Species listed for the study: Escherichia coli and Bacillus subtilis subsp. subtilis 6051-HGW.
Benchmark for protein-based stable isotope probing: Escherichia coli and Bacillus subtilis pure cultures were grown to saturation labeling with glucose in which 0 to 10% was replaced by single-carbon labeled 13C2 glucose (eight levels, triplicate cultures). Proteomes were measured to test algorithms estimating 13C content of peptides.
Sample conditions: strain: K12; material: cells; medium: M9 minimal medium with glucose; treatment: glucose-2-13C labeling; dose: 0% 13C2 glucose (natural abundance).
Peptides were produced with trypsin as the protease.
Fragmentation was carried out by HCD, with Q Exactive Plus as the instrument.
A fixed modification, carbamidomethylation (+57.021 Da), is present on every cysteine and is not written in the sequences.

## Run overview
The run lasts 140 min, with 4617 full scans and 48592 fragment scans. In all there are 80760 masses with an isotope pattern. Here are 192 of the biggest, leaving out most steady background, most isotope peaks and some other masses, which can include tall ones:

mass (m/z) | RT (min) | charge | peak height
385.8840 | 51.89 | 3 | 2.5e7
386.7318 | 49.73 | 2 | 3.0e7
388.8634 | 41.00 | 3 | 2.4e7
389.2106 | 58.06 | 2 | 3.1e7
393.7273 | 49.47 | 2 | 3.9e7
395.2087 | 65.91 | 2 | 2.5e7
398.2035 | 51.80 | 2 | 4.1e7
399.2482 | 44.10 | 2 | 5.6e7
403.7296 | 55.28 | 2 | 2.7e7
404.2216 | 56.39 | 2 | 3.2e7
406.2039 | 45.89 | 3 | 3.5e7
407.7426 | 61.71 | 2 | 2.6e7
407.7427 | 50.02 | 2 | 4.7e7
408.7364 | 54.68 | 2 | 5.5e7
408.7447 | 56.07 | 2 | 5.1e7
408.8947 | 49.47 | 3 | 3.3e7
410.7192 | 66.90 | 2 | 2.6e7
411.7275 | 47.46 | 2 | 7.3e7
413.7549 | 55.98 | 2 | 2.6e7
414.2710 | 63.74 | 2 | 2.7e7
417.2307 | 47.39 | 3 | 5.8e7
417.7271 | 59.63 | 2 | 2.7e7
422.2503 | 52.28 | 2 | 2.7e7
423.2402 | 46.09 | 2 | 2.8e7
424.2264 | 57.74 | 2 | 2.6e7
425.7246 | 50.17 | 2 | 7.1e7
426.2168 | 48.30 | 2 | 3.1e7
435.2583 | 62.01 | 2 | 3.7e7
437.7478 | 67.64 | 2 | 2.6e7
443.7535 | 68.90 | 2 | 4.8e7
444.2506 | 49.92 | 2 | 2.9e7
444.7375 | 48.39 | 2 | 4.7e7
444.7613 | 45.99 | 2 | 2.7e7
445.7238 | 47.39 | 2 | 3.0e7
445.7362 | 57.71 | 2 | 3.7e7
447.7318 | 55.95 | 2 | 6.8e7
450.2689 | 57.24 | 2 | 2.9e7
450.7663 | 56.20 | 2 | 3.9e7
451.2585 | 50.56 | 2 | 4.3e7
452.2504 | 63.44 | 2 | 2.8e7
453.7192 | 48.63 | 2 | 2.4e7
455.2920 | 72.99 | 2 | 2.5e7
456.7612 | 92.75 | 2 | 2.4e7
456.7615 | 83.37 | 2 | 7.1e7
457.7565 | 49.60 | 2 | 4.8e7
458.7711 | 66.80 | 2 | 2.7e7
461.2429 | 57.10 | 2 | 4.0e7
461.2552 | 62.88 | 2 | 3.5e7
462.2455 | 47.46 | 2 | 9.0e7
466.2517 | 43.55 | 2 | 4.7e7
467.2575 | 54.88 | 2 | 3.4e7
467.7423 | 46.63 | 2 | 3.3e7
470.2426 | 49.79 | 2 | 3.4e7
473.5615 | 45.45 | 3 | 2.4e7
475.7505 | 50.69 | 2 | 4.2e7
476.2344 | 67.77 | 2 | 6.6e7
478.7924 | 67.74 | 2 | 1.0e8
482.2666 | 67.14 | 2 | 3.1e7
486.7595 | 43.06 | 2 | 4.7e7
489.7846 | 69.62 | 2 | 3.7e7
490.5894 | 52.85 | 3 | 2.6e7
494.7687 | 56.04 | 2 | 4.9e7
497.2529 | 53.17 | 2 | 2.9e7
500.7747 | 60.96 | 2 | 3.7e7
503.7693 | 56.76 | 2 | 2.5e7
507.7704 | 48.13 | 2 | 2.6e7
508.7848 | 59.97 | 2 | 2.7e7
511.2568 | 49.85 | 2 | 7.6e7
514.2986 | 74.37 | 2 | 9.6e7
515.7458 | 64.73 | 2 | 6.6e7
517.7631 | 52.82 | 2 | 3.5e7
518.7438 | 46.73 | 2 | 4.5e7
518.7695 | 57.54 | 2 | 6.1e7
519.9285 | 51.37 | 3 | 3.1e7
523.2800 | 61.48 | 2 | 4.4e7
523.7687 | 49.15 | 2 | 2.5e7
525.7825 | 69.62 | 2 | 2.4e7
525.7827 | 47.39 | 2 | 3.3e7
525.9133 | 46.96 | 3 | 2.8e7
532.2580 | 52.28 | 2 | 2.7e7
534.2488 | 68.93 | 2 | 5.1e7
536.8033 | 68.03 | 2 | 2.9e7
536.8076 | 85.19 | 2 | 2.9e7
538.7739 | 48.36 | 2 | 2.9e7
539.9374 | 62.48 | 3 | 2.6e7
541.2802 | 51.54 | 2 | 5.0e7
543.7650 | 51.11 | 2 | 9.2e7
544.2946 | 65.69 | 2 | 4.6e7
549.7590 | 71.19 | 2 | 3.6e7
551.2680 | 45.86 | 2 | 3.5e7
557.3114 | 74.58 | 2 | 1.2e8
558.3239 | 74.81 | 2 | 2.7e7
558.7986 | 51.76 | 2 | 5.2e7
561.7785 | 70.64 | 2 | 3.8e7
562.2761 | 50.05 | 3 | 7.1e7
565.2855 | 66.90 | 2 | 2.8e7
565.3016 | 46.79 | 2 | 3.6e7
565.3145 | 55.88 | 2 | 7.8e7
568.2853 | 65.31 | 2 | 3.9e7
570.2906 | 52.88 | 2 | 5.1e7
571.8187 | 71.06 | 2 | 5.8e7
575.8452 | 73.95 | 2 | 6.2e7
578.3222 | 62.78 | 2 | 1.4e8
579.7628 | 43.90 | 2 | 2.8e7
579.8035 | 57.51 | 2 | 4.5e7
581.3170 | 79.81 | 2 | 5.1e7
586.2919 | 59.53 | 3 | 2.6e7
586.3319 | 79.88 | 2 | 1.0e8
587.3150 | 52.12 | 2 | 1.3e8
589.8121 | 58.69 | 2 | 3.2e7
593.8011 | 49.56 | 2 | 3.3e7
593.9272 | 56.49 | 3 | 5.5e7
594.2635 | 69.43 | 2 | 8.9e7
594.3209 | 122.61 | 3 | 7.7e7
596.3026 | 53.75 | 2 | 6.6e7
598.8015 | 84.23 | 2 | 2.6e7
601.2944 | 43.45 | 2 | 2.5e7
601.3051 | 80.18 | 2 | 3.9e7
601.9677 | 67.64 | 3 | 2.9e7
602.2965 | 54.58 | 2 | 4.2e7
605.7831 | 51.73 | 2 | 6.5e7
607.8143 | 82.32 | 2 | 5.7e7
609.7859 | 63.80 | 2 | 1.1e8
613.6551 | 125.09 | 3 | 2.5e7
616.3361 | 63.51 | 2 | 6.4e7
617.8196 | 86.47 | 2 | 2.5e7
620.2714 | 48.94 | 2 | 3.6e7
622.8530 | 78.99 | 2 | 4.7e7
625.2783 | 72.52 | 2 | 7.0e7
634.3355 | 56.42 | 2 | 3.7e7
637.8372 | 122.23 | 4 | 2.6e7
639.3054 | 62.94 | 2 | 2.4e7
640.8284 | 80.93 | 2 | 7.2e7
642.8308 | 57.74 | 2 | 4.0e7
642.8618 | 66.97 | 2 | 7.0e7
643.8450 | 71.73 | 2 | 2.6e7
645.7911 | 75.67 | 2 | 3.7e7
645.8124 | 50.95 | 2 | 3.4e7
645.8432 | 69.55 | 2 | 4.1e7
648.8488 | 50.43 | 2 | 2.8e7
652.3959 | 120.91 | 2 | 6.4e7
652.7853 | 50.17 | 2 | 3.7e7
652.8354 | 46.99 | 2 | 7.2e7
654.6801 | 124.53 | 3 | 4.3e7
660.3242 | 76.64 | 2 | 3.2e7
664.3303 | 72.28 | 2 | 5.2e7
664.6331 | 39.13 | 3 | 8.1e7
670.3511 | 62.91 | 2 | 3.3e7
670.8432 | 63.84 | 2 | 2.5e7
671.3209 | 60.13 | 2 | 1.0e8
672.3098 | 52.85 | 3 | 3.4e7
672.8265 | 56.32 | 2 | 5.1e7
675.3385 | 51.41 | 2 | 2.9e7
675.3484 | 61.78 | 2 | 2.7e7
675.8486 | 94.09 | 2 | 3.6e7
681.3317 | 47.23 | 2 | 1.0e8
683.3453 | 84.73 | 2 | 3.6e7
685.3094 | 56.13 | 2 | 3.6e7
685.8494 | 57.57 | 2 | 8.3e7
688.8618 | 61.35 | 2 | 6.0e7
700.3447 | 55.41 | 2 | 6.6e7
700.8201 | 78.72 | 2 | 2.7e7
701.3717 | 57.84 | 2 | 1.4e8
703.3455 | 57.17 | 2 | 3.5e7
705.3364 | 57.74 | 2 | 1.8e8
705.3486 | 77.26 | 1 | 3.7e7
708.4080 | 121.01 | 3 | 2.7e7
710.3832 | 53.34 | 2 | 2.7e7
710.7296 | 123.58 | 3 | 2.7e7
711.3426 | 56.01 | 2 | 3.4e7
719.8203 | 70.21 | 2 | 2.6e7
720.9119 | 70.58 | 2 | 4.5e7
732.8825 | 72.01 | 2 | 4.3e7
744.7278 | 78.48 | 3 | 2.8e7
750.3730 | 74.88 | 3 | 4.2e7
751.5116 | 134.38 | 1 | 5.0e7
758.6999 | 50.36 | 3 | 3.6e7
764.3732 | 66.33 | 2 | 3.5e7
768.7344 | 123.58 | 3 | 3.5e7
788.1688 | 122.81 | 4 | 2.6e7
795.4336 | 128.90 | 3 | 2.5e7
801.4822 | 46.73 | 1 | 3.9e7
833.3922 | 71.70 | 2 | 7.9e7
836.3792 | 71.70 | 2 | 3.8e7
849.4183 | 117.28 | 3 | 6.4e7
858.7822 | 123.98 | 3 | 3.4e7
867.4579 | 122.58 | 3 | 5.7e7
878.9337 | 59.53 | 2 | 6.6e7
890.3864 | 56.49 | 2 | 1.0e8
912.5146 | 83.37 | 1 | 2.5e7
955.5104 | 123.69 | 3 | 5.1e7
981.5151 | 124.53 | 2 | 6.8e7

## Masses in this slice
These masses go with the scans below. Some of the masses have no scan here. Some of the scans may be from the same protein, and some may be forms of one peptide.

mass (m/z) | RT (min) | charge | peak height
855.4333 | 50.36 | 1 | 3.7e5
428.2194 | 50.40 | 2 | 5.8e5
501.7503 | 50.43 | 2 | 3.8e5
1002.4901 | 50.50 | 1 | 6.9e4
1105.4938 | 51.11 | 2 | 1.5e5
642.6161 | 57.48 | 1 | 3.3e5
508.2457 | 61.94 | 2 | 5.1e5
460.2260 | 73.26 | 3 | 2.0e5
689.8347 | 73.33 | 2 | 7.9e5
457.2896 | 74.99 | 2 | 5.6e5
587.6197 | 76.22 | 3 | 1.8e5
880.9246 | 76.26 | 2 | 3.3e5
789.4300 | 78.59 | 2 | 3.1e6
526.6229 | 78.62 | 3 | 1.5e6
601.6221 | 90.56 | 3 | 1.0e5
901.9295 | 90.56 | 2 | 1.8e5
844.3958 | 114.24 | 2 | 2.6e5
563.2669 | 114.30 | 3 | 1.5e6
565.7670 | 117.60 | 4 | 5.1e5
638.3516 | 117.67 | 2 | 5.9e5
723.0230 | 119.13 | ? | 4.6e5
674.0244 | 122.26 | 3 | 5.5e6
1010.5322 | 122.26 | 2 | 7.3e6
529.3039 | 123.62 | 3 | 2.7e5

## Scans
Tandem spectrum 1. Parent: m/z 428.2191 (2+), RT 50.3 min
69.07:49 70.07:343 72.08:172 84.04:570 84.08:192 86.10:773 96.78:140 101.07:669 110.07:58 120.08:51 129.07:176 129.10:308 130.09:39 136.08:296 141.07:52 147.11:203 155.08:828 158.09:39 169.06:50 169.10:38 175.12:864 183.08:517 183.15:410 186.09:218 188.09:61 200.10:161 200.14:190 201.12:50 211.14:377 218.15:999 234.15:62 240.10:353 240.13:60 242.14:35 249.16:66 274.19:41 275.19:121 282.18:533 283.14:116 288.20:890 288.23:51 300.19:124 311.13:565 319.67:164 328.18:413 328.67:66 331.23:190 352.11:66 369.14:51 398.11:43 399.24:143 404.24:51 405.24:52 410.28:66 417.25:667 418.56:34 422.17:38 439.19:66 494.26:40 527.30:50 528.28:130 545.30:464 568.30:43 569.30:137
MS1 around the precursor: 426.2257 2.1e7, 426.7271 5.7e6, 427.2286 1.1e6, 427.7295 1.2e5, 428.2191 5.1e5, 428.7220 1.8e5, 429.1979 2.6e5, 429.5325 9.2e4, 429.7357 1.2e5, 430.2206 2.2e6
Possible identities:
#1 [-17.0265]-QAQQELR	99%
Matched peaks:
69.07 49 unknown
70.07 343 unknown
72.08 172 unknown
84.04 570 a1
84.08 192 unknown
86.10 773 imm(L/I)
96.78 140 unknown
101.07 669 imm(Q)
110.07 58 unknown
120.08 51 unknown
129.07 176 unknown
129.10 308 unknown
130.09 39 unknown
136.08 296 unknown
141.07 52 unknown
147.11 203 unknown
155.08 828 a2
158.09 39 y1-NH3
169.06 50 unknown
169.10 38 unknown
175.12 864 y1
183.08 517 b2
183.15 410 unknown
186.09 218 unknown
188.09 61 unknown
200.10 161 int. AQ
200.14 190 unknown
201.12 50 unknown
211.14 377 unknown
218.15 999 unknown
234.15 62 unknown
240.10 353 unknown
240.13 60 unknown
242.14 35 unknown
249.16 66 unknown
274.19 41 unknown
275.19 121 unknown
282.18 533 unknown
283.14 116 a3
288.20 890 y2
288.23 51 unknown
300.19 124 unknown
311.13 565 b3
319.67 164 unknown
328.18 413 y5-H2O²⁺
328.67 66 y5-NH3²⁺
331.23 190 unknown
352.11 66 unknown
369.14 51 unknown
398.11 43 unknown
399.24 143 y3-H2O
404.24 51 unknown
405.24 52 unknown
410.28 66 unknown
417.25 667 y3
418.56 34 unknown
422.17 38 b4-NH3
439.19 66 b4
494.26 40 unknown
527.30 50 y4-H2O
528.28 130 y4-NH3
545.30 464 y4
568.30 43 unknown
569.30 137 unknown

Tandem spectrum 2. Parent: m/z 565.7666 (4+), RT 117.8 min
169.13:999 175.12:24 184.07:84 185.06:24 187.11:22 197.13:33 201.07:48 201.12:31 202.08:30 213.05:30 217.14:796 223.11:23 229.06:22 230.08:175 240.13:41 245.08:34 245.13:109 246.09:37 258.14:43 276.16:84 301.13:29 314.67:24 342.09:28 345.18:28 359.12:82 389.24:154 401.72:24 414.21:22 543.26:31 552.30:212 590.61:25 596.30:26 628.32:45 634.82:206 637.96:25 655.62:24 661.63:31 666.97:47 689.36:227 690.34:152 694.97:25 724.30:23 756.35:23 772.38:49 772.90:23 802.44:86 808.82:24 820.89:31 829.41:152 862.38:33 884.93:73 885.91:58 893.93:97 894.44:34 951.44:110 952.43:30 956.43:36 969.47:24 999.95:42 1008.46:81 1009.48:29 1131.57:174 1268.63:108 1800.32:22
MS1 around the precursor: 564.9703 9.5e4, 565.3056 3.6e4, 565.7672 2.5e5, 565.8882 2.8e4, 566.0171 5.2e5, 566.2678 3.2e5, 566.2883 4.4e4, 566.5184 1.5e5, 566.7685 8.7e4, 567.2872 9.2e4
Possible identities:
#1 IMNDENFQHGGTNIHYLEK	99%
Matched peaks:
169.13 999 unknown
175.12 24 unknown
184.07 84 unknown
185.06 24 unknown
187.11 22 unknown
197.13 33 unknown
201.07 48 unknown
201.12 31 unknown
202.08 30 int. ND-CO
213.05 30 unknown
217.14 796 a2
223.11 23 unknown
229.06 22 unknown
230.08 175 int. ND
240.13 41 unknown
245.08 34 int. DE
245.13 109 b2
246.09 37 int. MN
258.14 43 y2-H2O
276.16 84 y2
301.13 29 int. HY
314.67 24 unknown
342.09 28 unknown
345.18 28 y5²⁺
359.12 82 int. NDE
389.24 154 y3
401.72 24 y6²⁺
414.21 22 int. IHY
543.26 31 int. HYLE
552.30 212 y4
590.61 25 unknown
596.30 26 unknown
628.32 45 unknown
634.82 206 y11²⁺
637.96 25 unknown
655.62 24 unknown
661.63 31 unknown
666.97 47 unknown
689.36 227 y5
690.34 152 y12-NH3²⁺
694.97 25 unknown
724.30 23 unknown
756.35 23 unknown
772.38 49 y13²⁺
772.90 23 unknown
802.44 86 y6
808.82 24 unknown
820.89 31 y14-NH3²⁺
829.41 152 y14²⁺
862.38 33 unknown
884.93 73 y15-H2O²⁺
885.91 58 unknown
893.93 97 y15²⁺
894.44 34 unknown
951.44 110 y16²⁺
952.43 30 unknown
956.43 36 unknown
969.47 24 unknown
999.95 42 y17-NH3²⁺
1008.46 81 y17²⁺
1009.48 29 unknown
1131.57 174 y10
1268.63 108 y11
1800.32 22 unknown

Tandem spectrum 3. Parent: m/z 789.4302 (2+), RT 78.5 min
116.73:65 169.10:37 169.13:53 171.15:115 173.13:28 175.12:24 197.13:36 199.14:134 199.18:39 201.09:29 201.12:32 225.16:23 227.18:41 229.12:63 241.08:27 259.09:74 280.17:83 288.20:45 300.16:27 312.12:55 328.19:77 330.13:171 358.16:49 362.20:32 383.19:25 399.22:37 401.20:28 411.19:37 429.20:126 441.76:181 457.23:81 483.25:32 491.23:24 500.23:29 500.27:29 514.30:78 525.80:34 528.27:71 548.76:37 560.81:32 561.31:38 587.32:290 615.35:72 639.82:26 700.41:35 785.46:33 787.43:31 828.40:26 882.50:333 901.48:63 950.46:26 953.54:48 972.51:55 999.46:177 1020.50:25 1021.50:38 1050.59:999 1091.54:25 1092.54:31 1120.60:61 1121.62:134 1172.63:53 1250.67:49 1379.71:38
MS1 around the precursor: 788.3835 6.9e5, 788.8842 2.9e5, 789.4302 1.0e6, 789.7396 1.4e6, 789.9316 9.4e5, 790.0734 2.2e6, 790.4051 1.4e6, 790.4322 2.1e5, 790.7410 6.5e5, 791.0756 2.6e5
Possible identities:
#1 VVEEAPAPGITPELR	99%
Matched peaks:
116.73 65 unknown
169.10 37 int. AP
169.13 53 unknown
171.15 115 a2
173.13 28 unknown
175.12 24 y1
197.13 36 unknown
199.14 134 b2
199.18 39 unknown
201.09 29 int. EA
201.12 32 int. VE-CO
225.16 23 unknown
227.18 41 unknown
229.12 63 int. VE
241.08 27 int. EE-H2O
259.09 74 int. EE
280.17 83 unknown
288.20 45 y2
300.16 27 unknown
312.12 55 int. EEA-H2O
328.19 77 b3
330.13 171 int. EEA
358.16 49 int. VEE
362.20 32 unknown
383.19 25 unknown
399.22 37 unknown
401.20 28 unknown
411.19 37 unknown
429.20 126 int. VEEA
441.76 181 y8²⁺
457.23 81 b4
483.25 32 unknown
491.23 24 unknown
500.23 29 unknown
500.27 29 a5
514.30 78 y4
525.80 34 y10²⁺
528.27 71 b5
548.76 37 unknown
560.81 32 unknown
561.31 38 y11²⁺
587.32 290 unknown
615.35 72 y5
639.82 26 unknown
700.41 35 unknown
785.46 33 y7
787.43 31 unknown
828.40 26 unknown
882.50 333 y8
901.48 63 unknown
950.46 26 unknown
953.54 48 y9
972.51 55 unknown
999.46 177 unknown
1020.50 25 unknown
1021.50 38 unknown
1050.59 999 y10
1091.54 25 unknown
1092.54 31 unknown
1120.60 61 unknown
1121.62 134 y11
1172.63 53 unknown
1250.67 49 y12
1379.71 38 y13
Looks chimeric with: SQTVHFQGNPVTVANSIPQAGSK, 3+, precursor 789.74. Ions: y4 362.20, y6 587.32, y8 787.43, b7 828.40, y9 901.48, y10 972.51, b9 999.46, y12 1172.63

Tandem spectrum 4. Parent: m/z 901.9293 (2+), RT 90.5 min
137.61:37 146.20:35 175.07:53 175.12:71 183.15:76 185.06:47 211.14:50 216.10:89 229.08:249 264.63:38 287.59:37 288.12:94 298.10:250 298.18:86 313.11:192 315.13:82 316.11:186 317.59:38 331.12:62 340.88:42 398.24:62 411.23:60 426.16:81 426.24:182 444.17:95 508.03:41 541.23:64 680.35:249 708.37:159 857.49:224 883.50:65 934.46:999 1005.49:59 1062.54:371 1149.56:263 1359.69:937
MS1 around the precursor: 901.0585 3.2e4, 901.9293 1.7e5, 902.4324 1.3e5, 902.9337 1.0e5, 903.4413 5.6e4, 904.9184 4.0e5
Possible identities:
#1 [+42.0106]-ADSQPLSGAPEGAEYLR	99%
Matched peaks:
137.61 37 unknown
146.20 35 unknown
175.07 53 unknown
175.12 71 y1
183.15 76 int. PL-CO
185.06 47 unknown
211.14 50 int. PL
216.10 89 int. SQ
229.08 249 b2
264.63 38 unknown
287.59 37 unknown
288.12 94 a3
298.10 250 b3-H2O
298.18 86 int. PLS
313.11 192 int. DSQ-H2O
315.13 82 unknown
316.11 186 b3
317.59 38 unknown
331.12 62 int. DSQ
340.88 42 unknown
398.24 62 unknown
411.23 60 unknown
426.16 81 b4-H2O
426.24 182 int. SQPL
444.17 95 b4
508.03 41 unknown
541.23 64 b5
680.35 249 y13²⁺
708.37 159 y6
857.49 224 unknown
883.50 65 unknown
934.46 999 y8
1005.49 59 y9
1062.54 371 y10
1149.56 263 y11
1359.69 937 y13

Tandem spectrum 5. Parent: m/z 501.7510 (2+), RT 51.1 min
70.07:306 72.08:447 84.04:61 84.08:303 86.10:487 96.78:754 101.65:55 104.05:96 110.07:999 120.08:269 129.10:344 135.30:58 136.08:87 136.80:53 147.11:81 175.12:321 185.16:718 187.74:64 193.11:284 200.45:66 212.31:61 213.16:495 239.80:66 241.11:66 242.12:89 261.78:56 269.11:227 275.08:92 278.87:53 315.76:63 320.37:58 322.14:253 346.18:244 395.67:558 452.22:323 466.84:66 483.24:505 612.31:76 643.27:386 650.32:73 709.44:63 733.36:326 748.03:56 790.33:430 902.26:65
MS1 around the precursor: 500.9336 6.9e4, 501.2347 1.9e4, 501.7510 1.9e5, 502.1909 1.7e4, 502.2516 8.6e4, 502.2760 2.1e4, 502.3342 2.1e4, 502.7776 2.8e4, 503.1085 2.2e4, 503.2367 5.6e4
Possible identities:
#1 VLFCHGGGR	99%
Matched peaks:
70.07 306 unknown
72.08 447 imm(V)
84.04 61 unknown
84.08 303 unknown
86.10 487 imm(L/I)
96.78 754 unknown
101.65 55 unknown
104.05 96 unknown
110.07 999 imm(H)
120.08 269 imm(F)
129.10 344 unknown
135.30 58 unknown
136.08 87 unknown
136.80 53 unknown
147.11 81 unknown
175.12 321 y1
185.16 718 a2
187.74 64 unknown
193.11 284 unknown
200.45 66 unknown
212.31 61 unknown
213.16 495 b2
239.80 66 unknown
241.11 66 unknown
242.12 89 y5²⁺
261.78 56 unknown
269.11 227 unknown
275.08 92 unknown
278.87 53 unknown
315.76 63 unknown
320.37 58 unknown
322.14 253 y6²⁺
346.18 244 y4
395.67 558 y7²⁺
452.22 323 y8²⁺
466.84 66 unknown
483.24 505 y5
612.31 76 unknown
643.27 386 y6
650.32 73 unknown
709.44 63 unknown
733.36 326 unknown
748.03 56 unknown
790.33 430 unknown
902.26 65 unknown

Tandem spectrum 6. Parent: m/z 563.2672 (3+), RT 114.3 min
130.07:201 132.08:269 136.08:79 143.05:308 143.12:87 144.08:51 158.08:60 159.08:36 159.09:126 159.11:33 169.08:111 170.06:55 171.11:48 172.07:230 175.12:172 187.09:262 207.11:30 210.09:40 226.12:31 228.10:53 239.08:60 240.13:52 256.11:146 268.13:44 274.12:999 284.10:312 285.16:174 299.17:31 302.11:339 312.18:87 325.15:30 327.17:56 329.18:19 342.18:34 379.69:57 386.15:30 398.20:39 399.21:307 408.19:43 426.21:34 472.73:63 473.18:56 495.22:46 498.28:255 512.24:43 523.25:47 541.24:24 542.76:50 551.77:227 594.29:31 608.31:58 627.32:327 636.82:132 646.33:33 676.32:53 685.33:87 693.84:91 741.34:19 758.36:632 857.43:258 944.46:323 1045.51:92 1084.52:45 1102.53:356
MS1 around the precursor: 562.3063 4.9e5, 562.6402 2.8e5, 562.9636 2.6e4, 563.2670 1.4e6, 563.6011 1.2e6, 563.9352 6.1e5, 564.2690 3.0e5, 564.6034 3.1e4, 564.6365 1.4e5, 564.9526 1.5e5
Possible identities:
#1 DWNGLGTSVMEVSHR	99%
Matched peaks:
130.07 201 unknown
132.08 269 unknown
136.08 79 unknown
143.05 308 unknown
143.12 87 int. GL-CO
144.08 51 int. NG-CO
158.08 60 unknown
159.08 36 int. GT
159.09 126 imm(W)
159.11 33 unknown
169.08 111 unknown
170.06 55 unknown
171.11 48 int. GL
172.07 230 int. NG
175.12 172 y1
187.09 262 unknown
207.11 30 unknown
210.09 40 unknown
226.12 31 unknown
228.10 53 unknown
239.08 60 unknown
240.13 52 unknown
256.11 146 unknown
268.13 44 unknown
274.12 999 a2
284.10 312 b2-H2O
285.16 174 int. NGL
299.17 31 unknown
302.11 339 b2
312.18 87 y2
325.15 30 unknown
327.17 56 unknown
329.18 19 int. GLGT
342.18 34 int. NGLG
379.69 57 y6²⁺
386.15 30 unknown
398.20 39 unknown
399.21 307 y3
408.19 43 unknown
426.21 34 unknown
472.73 63 y8²⁺
473.18 56 b4
495.22 46 unknown
498.28 255 y4
512.24 43 unknown
523.25 47 y9²⁺
541.24 24 unknown
542.76 50 y10-H2O²⁺
551.77 227 y10²⁺
594.29 31 unknown
608.31 58 y11²⁺
627.32 327 y5
636.82 132 y12²⁺
646.33 33 unknown
676.32 53 unknown
685.33 87 y13-NH3²⁺
693.84 91 y13²⁺
741.34 19 y6-NH3
758.36 632 y6
857.43 258 y7
944.46 323 y8
1045.51 92 y9
1084.52 45 y10-H2O
1102.53 356 y10

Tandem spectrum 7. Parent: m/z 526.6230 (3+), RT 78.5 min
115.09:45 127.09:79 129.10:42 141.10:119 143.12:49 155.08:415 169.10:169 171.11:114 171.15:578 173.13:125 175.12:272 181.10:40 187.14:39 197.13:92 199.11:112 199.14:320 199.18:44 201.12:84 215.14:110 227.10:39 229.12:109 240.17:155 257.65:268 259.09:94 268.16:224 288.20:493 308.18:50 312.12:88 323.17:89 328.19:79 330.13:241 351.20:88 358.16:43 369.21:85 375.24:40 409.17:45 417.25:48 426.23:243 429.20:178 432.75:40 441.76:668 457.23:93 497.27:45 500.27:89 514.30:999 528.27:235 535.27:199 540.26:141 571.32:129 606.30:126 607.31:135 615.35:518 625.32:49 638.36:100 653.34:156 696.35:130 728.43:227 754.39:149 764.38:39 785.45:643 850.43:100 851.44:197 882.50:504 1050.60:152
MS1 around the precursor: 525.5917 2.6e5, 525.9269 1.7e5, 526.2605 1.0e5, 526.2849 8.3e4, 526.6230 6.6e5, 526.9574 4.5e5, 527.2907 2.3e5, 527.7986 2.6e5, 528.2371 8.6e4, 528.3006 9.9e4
The same neutral mass as scan 3, at another charge and at about the same time. Recurring here: scan 3's y1, y2, y4, y5, y7, y8, y8²⁺ and y10.
Possible identities:
#1 VVEEAPAPGITPELR	99%
Matched peaks:
115.09 45 unknown
127.09 79 int. PG-CO
129.10 42 unknown
141.10 119 int. AP-CO
143.12 49 int. GI-CO
155.08 415 int. PG
169.10 169 int. AP
171.11 114 int. GI
171.15 578 a2
173.13 125 unknown
175.12 272 y1
181.10 40 int. TP-H2O
187.14 39 int. IT-CO
197.13 92 int. IT-H2O
199.11 112 int. TP
199.14 320 b2
199.18 44 unknown
201.12 84 int. VE-CO
215.14 110 int. IT
227.10 39 int. PE
229.12 109 int. VE
240.17 155 unknown
257.65 268 y4²⁺
259.09 94 int. EE
268.16 224 int. PGI
288.20 493 y2
308.18 50 y5²⁺
312.12 88 int. EEA-H2O
323.17 89 int. PAPG
328.19 79 b3
330.13 241 int. EEA
351.20 88 unknown
358.16 43 int. VEE
369.21 85 int. PGIT
375.24 40 unknown
409.17 45 unknown
417.25 48 y3
426.23 243 unknown
429.20 178 int. VEEA
432.75 40 y8-H2O²⁺
441.76 668 y8²⁺
457.23 93 b4
497.27 45 y4-NH3
500.27 89 a5
514.30 999 y4
528.27 235 b5
535.27 199 unknown
540.26 141 unknown
571.32 129 unknown
606.30 126 unknown
607.31 135 b6-H2O
615.35 518 y5
625.32 49 b6
638.36 100 unknown
653.34 156 unknown
696.35 130 b7
728.43 227 y6
754.39 149 unknown
764.38 39 unknown
785.45 643 y7
850.43 100 b9
851.44 197 unknown
882.50 504 y8
1050.60 152 y10

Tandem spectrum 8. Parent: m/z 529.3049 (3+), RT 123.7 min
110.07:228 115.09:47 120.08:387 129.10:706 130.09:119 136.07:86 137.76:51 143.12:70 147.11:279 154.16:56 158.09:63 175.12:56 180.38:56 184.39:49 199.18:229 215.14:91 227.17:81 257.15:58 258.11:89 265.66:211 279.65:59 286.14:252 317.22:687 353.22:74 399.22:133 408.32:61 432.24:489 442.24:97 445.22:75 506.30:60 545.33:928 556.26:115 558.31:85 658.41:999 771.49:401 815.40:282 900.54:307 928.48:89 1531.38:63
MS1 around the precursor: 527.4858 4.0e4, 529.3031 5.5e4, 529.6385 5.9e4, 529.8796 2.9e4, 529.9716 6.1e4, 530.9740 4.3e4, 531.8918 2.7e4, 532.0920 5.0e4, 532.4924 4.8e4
Possible identities:
#1 MKNALQELIIDGIK	99%
Matched peaks:
110.07 228 unknown
115.09 47 unknown
120.08 387 unknown
129.10 706 y1-H2O
130.09 119 y1-NH3
136.07 86 unknown
137.76 51 unknown
143.12 70 unknown
147.11 279 y1
154.16 56 unknown
158.09 63 unknown
175.12 56 unknown
180.38 56 unknown
184.39 49 unknown
199.18 229 int. LI-CO
215.14 91 unknown
227.17 81 int. LI
257.15 58 unknown
258.11 89 int. QE
265.66 211 unknown
279.65 59 b5²⁺
286.14 252 int. IDG
317.22 687 y3
353.22 74 unknown
399.22 133 int. IIDG
408.32 61 unknown
432.24 489 y4
442.24 97 unknown
445.22 75 b4
506.30 60 y9-NH3²⁺
545.33 928 y5
556.26 115 unknown
558.31 85 b5
658.41 999 y6
771.49 401 y7
815.40 282 b7
900.54 307 y8
928.48 89 b8
1531.38 63 unknown

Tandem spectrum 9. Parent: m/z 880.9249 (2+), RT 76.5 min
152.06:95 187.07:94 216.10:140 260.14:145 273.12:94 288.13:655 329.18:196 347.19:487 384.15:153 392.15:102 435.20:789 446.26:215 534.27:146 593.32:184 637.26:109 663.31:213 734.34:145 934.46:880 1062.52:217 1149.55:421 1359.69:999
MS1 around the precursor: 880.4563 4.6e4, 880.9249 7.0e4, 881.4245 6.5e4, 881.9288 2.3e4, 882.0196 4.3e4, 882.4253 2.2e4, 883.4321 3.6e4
Against scan 4, the neutral mass is about 42.01 Da lighter. The peaks in common include scan 4's y8, y10, y11 and y13. Moved by the same mass: that scan's b2 to 187.07.
Possible identities:
#1 ADSQPLSGAPEGAEYLR	90%
Matched peaks:
152.06 95 unknown
187.07 94 b2
216.10 140 int. SQ
260.14 145 unknown
273.12 94 unknown
288.13 655 unknown
329.18 196 int. LSGA
347.19 487 unknown
384.15 153 b4-H2O
392.15 102 unknown
435.20 789 unknown
446.26 215 unknown
534.27 146 unknown
593.32 184 unknown
637.26 109 unknown
663.31 213 unknown
734.34 145 unknown
934.46 880 y8
1062.52 217 y10
1149.55 421 y11
1359.69 999 y13

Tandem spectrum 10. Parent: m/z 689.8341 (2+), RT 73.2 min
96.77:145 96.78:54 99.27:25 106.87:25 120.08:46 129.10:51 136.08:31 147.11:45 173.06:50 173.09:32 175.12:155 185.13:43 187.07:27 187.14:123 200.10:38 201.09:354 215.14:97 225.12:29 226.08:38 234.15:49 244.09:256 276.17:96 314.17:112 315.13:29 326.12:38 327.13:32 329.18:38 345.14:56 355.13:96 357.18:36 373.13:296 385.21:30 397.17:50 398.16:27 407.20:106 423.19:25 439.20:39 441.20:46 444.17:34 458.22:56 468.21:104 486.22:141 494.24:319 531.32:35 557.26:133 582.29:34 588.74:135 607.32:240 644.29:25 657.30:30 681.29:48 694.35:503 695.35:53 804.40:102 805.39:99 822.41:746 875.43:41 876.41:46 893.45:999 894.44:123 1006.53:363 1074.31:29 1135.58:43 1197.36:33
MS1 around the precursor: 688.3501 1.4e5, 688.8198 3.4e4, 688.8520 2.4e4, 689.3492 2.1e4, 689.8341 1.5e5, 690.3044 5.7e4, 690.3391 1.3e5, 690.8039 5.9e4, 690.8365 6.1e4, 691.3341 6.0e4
Possible identities:
#1 GDAELAQSISMTR	99%
Matched peaks:
96.77 145 unknown
96.78 54 unknown
99.27 25 unknown
106.87 25 unknown
120.08 46 unknown
129.10 51 unknown
136.08 31 unknown
147.11 45 unknown
173.06 50 b2
173.09 32 int. AE-CO
175.12 155 y1
185.13 43 int. LA
187.07 27 int. DA
187.14 123 unknown
200.10 38 int. AQ
201.09 354 int. AE
215.14 97 unknown
225.12 29 unknown
226.08 38 b3-H2O
234.15 49 unknown
244.09 256 b3
276.17 96 y2
314.17 112 int. AEL
315.13 29 unknown
326.12 38 unknown
327.13 32 unknown
329.18 38 int. QSI
345.14 56 a4
355.13 96 b4-H2O
357.18 36 unknown
373.13 296 b4
385.21 30 int. AELA
397.17 50 unknown
398.16 27 unknown
407.20 106 y3
423.19 25 unknown
439.20 39 unknown
441.20 46 unknown
444.17 34 unknown
458.22 56 a5
468.21 104 b5-H2O
486.22 141 b5
494.24 319 y4
531.32 35 unknown
557.26 133 b6
582.29 34 unknown
588.74 135 unknown
607.32 240 y5
644.29 25 unknown
657.30 30 unknown
681.29 48 unknown
694.35 503 y6
695.35 53 unknown
804.40 102 y7-H2O
805.39 99 y7-NH3
822.41 746 y7
875.43 41 unknown
876.41 46 unknown
893.45 999 y8
894.44 123 unknown
1006.53 363 y9
1074.31 29 unknown
1135.58 43 y10
1197.36 33 unknown

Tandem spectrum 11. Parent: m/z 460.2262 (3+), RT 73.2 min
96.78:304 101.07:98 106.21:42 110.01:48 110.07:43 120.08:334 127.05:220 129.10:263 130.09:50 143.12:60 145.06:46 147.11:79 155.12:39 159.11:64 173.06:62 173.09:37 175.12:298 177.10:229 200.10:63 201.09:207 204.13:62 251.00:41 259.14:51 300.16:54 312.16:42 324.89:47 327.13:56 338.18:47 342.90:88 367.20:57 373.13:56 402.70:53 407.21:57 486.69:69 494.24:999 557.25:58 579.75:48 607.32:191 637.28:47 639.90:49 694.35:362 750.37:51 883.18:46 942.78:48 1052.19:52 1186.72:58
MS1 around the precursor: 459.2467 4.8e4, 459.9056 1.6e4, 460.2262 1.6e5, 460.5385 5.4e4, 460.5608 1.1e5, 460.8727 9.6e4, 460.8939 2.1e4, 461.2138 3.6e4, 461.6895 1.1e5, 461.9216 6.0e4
Same neutral mass as scan 10, in a different charge state and at about the same time. Shared peaks include scan 10's b2, b4, b6, y1, y3, y4, y5 and y6.
Possible identities:
#1 GDAELAQSISMTR	99%
Matched peaks:
96.78 304 unknown
101.07 98 imm(Q)
106.21 42 unknown
110.01 48 unknown
110.07 43 unknown
120.08 334 unknown
127.05 220 unknown
129.10 263 unknown
130.09 50 unknown
143.12 60 unknown
145.06 46 a2
147.11 79 unknown
155.12 39 unknown
159.11 64 unknown
173.06 62 b2
173.09 37 int. AE-CO
175.12 298 y1
177.10 229 unknown
200.10 63 int. AQ
201.09 207 int. AE
204.13 62 unknown
251.00 41 unknown
259.14 51 y2-NH3
300.16 54 unknown
312.16 42 unknown
324.89 47 unknown
327.13 56 unknown
338.18 47 unknown
342.90 88 unknown
367.20 57 unknown
373.13 56 b4
402.70 53 y7-H2O²⁺
407.21 57 y3
486.69 69 unknown
494.24 999 y4
557.25 58 b6
579.75 48 unknown
607.32 191 y5
637.28 47 unknown
639.90 49 unknown
694.35 362 y6
750.37 51 unknown
883.18 46 unknown
942.78 48 unknown
1052.19 52 unknown
1186.72 58 unknown

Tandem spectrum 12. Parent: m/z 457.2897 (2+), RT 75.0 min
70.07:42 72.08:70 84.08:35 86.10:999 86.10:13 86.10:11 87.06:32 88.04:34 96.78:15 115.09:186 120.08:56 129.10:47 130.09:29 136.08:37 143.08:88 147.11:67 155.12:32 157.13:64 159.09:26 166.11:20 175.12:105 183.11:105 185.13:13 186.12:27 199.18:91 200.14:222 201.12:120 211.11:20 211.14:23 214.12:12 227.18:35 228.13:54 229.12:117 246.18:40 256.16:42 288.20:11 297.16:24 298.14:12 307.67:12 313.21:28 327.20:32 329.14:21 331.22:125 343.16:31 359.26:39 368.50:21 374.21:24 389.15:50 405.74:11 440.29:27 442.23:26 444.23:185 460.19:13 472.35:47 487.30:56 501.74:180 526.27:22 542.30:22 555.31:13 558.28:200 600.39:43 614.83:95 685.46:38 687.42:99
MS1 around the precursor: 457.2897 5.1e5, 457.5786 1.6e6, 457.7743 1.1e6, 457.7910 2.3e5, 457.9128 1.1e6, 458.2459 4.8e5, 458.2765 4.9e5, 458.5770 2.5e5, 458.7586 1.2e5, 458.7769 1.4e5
Possible identities:
#1 LDNVILVK	99%
Matched peaks:
70.07 42 unknown
72.08 70 imm(V)
84.08 35 imm(K-NH3)
86.10 999 imm(L/I)
86.10 13 unknown
86.10 11 unknown
87.06 32 imm(N)
88.04 34 imm(D)
96.78 15 unknown
115.09 186 unknown
120.08 56 unknown
129.10 47 y1-H2O
130.09 29 y1-NH3
136.08 37 unknown
143.08 88 unknown
147.11 67 y1
155.12 32 unknown
157.13 64 unknown
159.09 26 unknown
166.11 20 unknown
175.12 105 unknown
183.11 105 unknown
185.13 13 unknown
186.12 27 unknown
199.18 91 unknown
200.14 222 unknown
201.12 120 a2
211.11 20 b2-H2O
211.14 23 unknown
214.12 12 unknown
227.18 35 unknown
228.13 54 unknown
229.12 117 b2
246.18 40 y2
256.16 42 unknown
288.20 11 unknown
297.16 24 unknown
298.14 12 unknown
307.67 12 unknown
313.21 28 unknown
327.20 32 int. NVI
329.14 21 int. DNV
331.22 125 unknown
343.16 31 b3
359.26 39 y3
368.50 21 unknown
374.21 24 unknown
389.15 50 unknown
405.74 11 unknown
440.29 27 int. NVIL
442.23 26 b4
444.23 185 unknown
460.19 13 unknown
472.35 47 y4
487.30 56 unknown
501.74 180 unknown
526.27 22 unknown
542.30 22 unknown
555.31 13 b5
558.28 200 unknown
600.39 43 unknown
614.83 95 unknown
685.46 38 y6
687.42 99 unknown

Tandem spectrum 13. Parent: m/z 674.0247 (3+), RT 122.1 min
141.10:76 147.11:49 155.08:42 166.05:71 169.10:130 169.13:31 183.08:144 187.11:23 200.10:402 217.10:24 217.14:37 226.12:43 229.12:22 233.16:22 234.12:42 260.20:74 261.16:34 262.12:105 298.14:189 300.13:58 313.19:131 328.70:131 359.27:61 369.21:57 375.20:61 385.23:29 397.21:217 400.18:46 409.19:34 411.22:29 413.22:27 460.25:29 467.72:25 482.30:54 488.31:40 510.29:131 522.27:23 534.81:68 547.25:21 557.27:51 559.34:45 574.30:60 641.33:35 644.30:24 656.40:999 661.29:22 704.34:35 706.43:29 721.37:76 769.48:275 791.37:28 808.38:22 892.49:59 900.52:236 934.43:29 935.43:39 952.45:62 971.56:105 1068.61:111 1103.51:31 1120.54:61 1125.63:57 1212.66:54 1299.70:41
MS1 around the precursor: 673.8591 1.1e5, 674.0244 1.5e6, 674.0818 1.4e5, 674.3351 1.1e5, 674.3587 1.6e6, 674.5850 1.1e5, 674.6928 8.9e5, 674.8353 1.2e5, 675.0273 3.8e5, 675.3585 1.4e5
Possible identities:
#1 AQIFNFSSGPAMLPAEVLK	99%
Matched peaks:
141.10 76 int. PA-CO
147.11 49 y1
155.08 42 int. GP
166.05 71 unknown
169.10 130 int. PA
169.13 31 unknown
183.08 144 b2-NH3
187.11 23 unknown
200.10 402 b2
217.10 24 unknown
217.14 37 unknown
226.12 43 int. GPA
229.12 22 int. EV
233.16 22 int. IF-CO
234.12 42 int. FN-CO
260.20 74 y2
261.16 34 int. IF
262.12 105 int. FN
298.14 189 int. PAE
300.13 58 unknown
313.19 131 b3
328.70 131 y6²⁺
359.27 61 y3
369.21 57 unknown
375.20 61 int. IFN
385.23 29 unknown
397.21 217 int. PAEV
400.18 46 unknown
409.19 34 int. FNF
411.22 29 int. LPAE
413.22 27 int. PAML
460.25 29 b4
467.72 25 unknown
482.30 54 unknown
488.31 40 y4
510.29 131 int. PAEVL
522.27 23 int. IFNF
534.81 68 y10²⁺
547.25 21 unknown
557.27 51 b5-NH3
559.34 45 y5
574.30 60 b5
641.33 35 unknown
644.30 24 unknown
656.40 999 y6
661.29 22 unknown
704.34 35 b6-NH3
706.43 29 unknown
721.37 76 b6
769.48 275 y7
791.37 28 b7-NH3
808.38 22 unknown
892.49 59 unknown
900.52 236 y8
934.43 29 b9-H2O
935.43 39 b9-NH3
952.45 62 b9
971.56 105 y9
1068.61 111 y10
1103.51 31 b11-NH3
1120.54 61 b11
1125.63 57 y11
1212.66 54 y12
1299.70 41 y13

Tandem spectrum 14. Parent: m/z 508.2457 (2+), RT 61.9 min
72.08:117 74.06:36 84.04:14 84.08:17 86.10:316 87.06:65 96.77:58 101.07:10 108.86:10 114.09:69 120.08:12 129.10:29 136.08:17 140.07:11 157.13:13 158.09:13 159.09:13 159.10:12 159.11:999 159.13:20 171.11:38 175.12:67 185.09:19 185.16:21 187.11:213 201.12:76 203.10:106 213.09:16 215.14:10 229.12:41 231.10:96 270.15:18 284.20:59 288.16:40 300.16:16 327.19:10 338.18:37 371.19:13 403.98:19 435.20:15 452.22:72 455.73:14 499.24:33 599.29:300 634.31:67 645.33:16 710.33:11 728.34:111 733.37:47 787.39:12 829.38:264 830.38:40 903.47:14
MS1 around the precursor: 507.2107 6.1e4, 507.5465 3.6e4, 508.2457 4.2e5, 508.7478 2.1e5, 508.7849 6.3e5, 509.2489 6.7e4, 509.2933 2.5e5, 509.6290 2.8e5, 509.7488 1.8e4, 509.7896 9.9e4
Possible identities:
#1 SVTEFNYR	99%
Matched peaks:
72.08 117 imm(V)
74.06 36 imm(T)
84.04 14 imm(E-H2O)
84.08 17 unknown
86.10 316 unknown
87.06 65 imm(N)
96.77 58 unknown
101.07 10 unknown
108.86 10 unknown
114.09 69 unknown
120.08 12 imm(F)
129.10 29 unknown
136.08 17 imm(Y)
140.07 11 unknown
157.13 13 unknown
158.09 13 y1-NH3
159.09 13 unknown
159.10 12 unknown
159.11 999 a2
159.13 20 unknown
171.11 38 unknown
175.12 67 y1
185.09 19 unknown
185.16 21 unknown
187.11 213 b2
201.12 76 int. VT
203.10 106 int. TE-CO
213.09 16 int. TE-H2O
215.14 10 unknown
229.12 41 unknown
231.10 96 int. TE
270.15 18 b3-H2O
284.20 59 unknown
288.16 40 b3
300.16 16 unknown
327.19 10 unknown
338.18 37 y2
371.19 13 unknown
403.98 19 unknown
435.20 15 y3-NH3
452.22 72 y3
455.73 14 y7-H2O²⁺
499.24 33 prec-H2O²⁺
599.29 300 y4
634.31 67 unknown
645.33 16 unknown
710.33 11 y5-H2O
728.34 111 y5
733.37 47 unknown
787.39 12 unknown
829.38 264 y6
830.38 40 unknown
903.47 14 unknown

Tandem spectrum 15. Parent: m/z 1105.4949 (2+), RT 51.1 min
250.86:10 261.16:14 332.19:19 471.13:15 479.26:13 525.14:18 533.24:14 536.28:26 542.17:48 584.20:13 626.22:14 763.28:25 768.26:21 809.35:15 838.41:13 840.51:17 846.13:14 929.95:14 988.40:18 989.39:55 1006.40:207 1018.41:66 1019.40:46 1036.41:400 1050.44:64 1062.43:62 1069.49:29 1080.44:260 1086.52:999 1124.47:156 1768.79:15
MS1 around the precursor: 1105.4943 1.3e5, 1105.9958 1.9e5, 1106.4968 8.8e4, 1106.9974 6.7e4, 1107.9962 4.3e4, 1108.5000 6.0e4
Possible identities:
#1 TSVPGIWQGCEEDGVEYQR	60%
Matched peaks:
250.86 10 unknown
261.16 14 unknown
332.19 19 unknown
471.13 15 unknown
479.26 13 unknown
525.14 18 unknown
533.24 14 unknown
536.28 26 unknown
542.17 48 unknown
584.20 13 unknown
626.22 14 unknown
763.28 25 unknown
768.26 21 unknown
809.35 15 unknown
838.41 13 unknown
840.51 17 unknown
846.13 14 unknown
929.95 14 unknown
988.40 18 unknown
989.39 55 unknown
1006.40 207 unknown
1018.41 66 unknown
1019.40 46 unknown
1036.41 400 unknown
1050.44 64 unknown
1062.43 62 unknown
1069.49 29 b10-NH3
1080.44 260 unknown
1086.52 999 b10
1124.47 156 y9
1768.79 15 y14

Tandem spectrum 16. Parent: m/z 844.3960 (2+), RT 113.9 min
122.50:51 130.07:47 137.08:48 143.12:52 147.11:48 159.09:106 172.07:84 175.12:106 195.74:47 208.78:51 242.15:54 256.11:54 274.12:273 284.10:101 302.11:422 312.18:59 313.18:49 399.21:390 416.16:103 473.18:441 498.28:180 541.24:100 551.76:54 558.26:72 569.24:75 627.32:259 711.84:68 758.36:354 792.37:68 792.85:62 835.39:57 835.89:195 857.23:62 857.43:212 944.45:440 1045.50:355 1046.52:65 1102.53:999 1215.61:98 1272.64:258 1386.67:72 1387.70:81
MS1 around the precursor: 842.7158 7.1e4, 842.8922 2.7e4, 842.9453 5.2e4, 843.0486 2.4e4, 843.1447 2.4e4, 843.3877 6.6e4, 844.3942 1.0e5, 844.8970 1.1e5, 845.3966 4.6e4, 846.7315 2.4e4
Same neutral mass as scan 6, in a different charge state and at about the same time. Shared peaks include scan 6's y4, y5, y6, y7, y8, y9, y10 and y10²⁺.
Possible identities:
#1 DWNGLGTSVMEVSHR	99%
Matched peaks:
122.50 51 unknown
130.07 47 unknown
137.08 48 unknown
143.12 52 unknown
147.11 48 unknown
159.09 106 imm(W)
172.07 84 int. NG
175.12 106 y1
195.74 47 unknown
208.78 51 unknown
242.15 54 unknown
256.11 54 unknown
274.12 273 a2
284.10 101 b2-H2O
302.11 422 b2
312.18 59 y2
313.18 49 unknown
399.21 390 y3
416.16 103 b3
473.18 441 b4
498.28 180 y4
541.24 100 unknown
551.76 54 y10²⁺
558.26 72 unknown
569.24 75 b5-NH3
627.32 259 y5
711.84 68 unknown
758.36 354 y6
792.37 68 unknown
792.85 62 unknown
835.39 57 prec-H2O²⁺
835.89 195 prec-NH3²⁺
857.23 62 unknown
857.43 212 y7
944.45 440 y8
1045.50 355 y9
1046.52 65 unknown
1102.53 999 y10
1215.61 98 y11
1272.64 258 y12
1386.67 72 y13
1387.70 81 unknown

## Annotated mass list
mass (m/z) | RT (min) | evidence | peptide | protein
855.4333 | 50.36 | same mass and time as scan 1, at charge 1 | [-17.0265]-QAQQELR | serC
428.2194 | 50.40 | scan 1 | [-17.0265]-QAQQELR | serC
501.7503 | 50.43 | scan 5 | VLFCHGGGR | serC
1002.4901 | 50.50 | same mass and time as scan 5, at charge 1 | VLFCHGGGR | serC
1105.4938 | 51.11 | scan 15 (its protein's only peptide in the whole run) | TSVPGIWQGCEEDGVEYQR (uncertain) | yiiF, if the peptide is right (rests on one peptide)
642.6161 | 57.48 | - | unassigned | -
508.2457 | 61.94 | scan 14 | SVTEFNYR | ilvA
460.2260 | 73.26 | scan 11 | GDAELAQSISMTR | accC
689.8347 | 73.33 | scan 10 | GDAELAQSISMTR | accC
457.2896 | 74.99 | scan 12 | LDNVILVK | ilvA
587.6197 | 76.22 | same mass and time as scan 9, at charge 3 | ADSQPLSGAPEGAEYLR | ilvA
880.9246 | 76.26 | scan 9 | ADSQPLSGAPEGAEYLR | ilvA
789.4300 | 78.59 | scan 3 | VVEEAPAPGITPELR | accC
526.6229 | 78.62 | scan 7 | VVEEAPAPGITPELR | accC
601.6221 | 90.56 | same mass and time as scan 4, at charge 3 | [+42.0106]-ADSQPLSGAPEGAEYLR | ilvA
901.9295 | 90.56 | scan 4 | [+42.0106]-ADSQPLSGAPEGAEYLR | ilvA
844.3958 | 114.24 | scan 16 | DWNGLGTSVMEVSHR | serC
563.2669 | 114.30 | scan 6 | DWNGLGTSVMEVSHR | serC
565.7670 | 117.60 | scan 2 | IMNDENFQHGGTNIHYLEK | accC
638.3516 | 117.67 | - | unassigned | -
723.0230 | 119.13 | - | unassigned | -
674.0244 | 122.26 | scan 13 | AQIFNFSSGPAMLPAEVLK | serC
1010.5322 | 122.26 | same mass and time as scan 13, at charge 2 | AQIFNFSSGPAMLPAEVLK | serC
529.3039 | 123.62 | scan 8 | MKNALQELIIDGIK | accC

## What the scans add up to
- Scans 1, 5, 6, 13 and 16: 4 peptides of Phosphoserine aminotransferase (serC, P23721). These scans cover residues 2-42 and 69-77 of its 362 residues.
- Scans 2, 3, 7, 8, 10 and 11: 4 peptides of Biotin carboxylase (accC, Q8X9B6). These scans cover residues 174-186, 239-253, 402-415 and 424-442 of its 449 residues.
- Scans 4, 9, 12 and 14: 3 peptides of L-threonine dehydratase biosynthetic IlvA (ilvA, P04968). These scans cover residues 2-18, 44-51 and 363-370 of its 514 residues.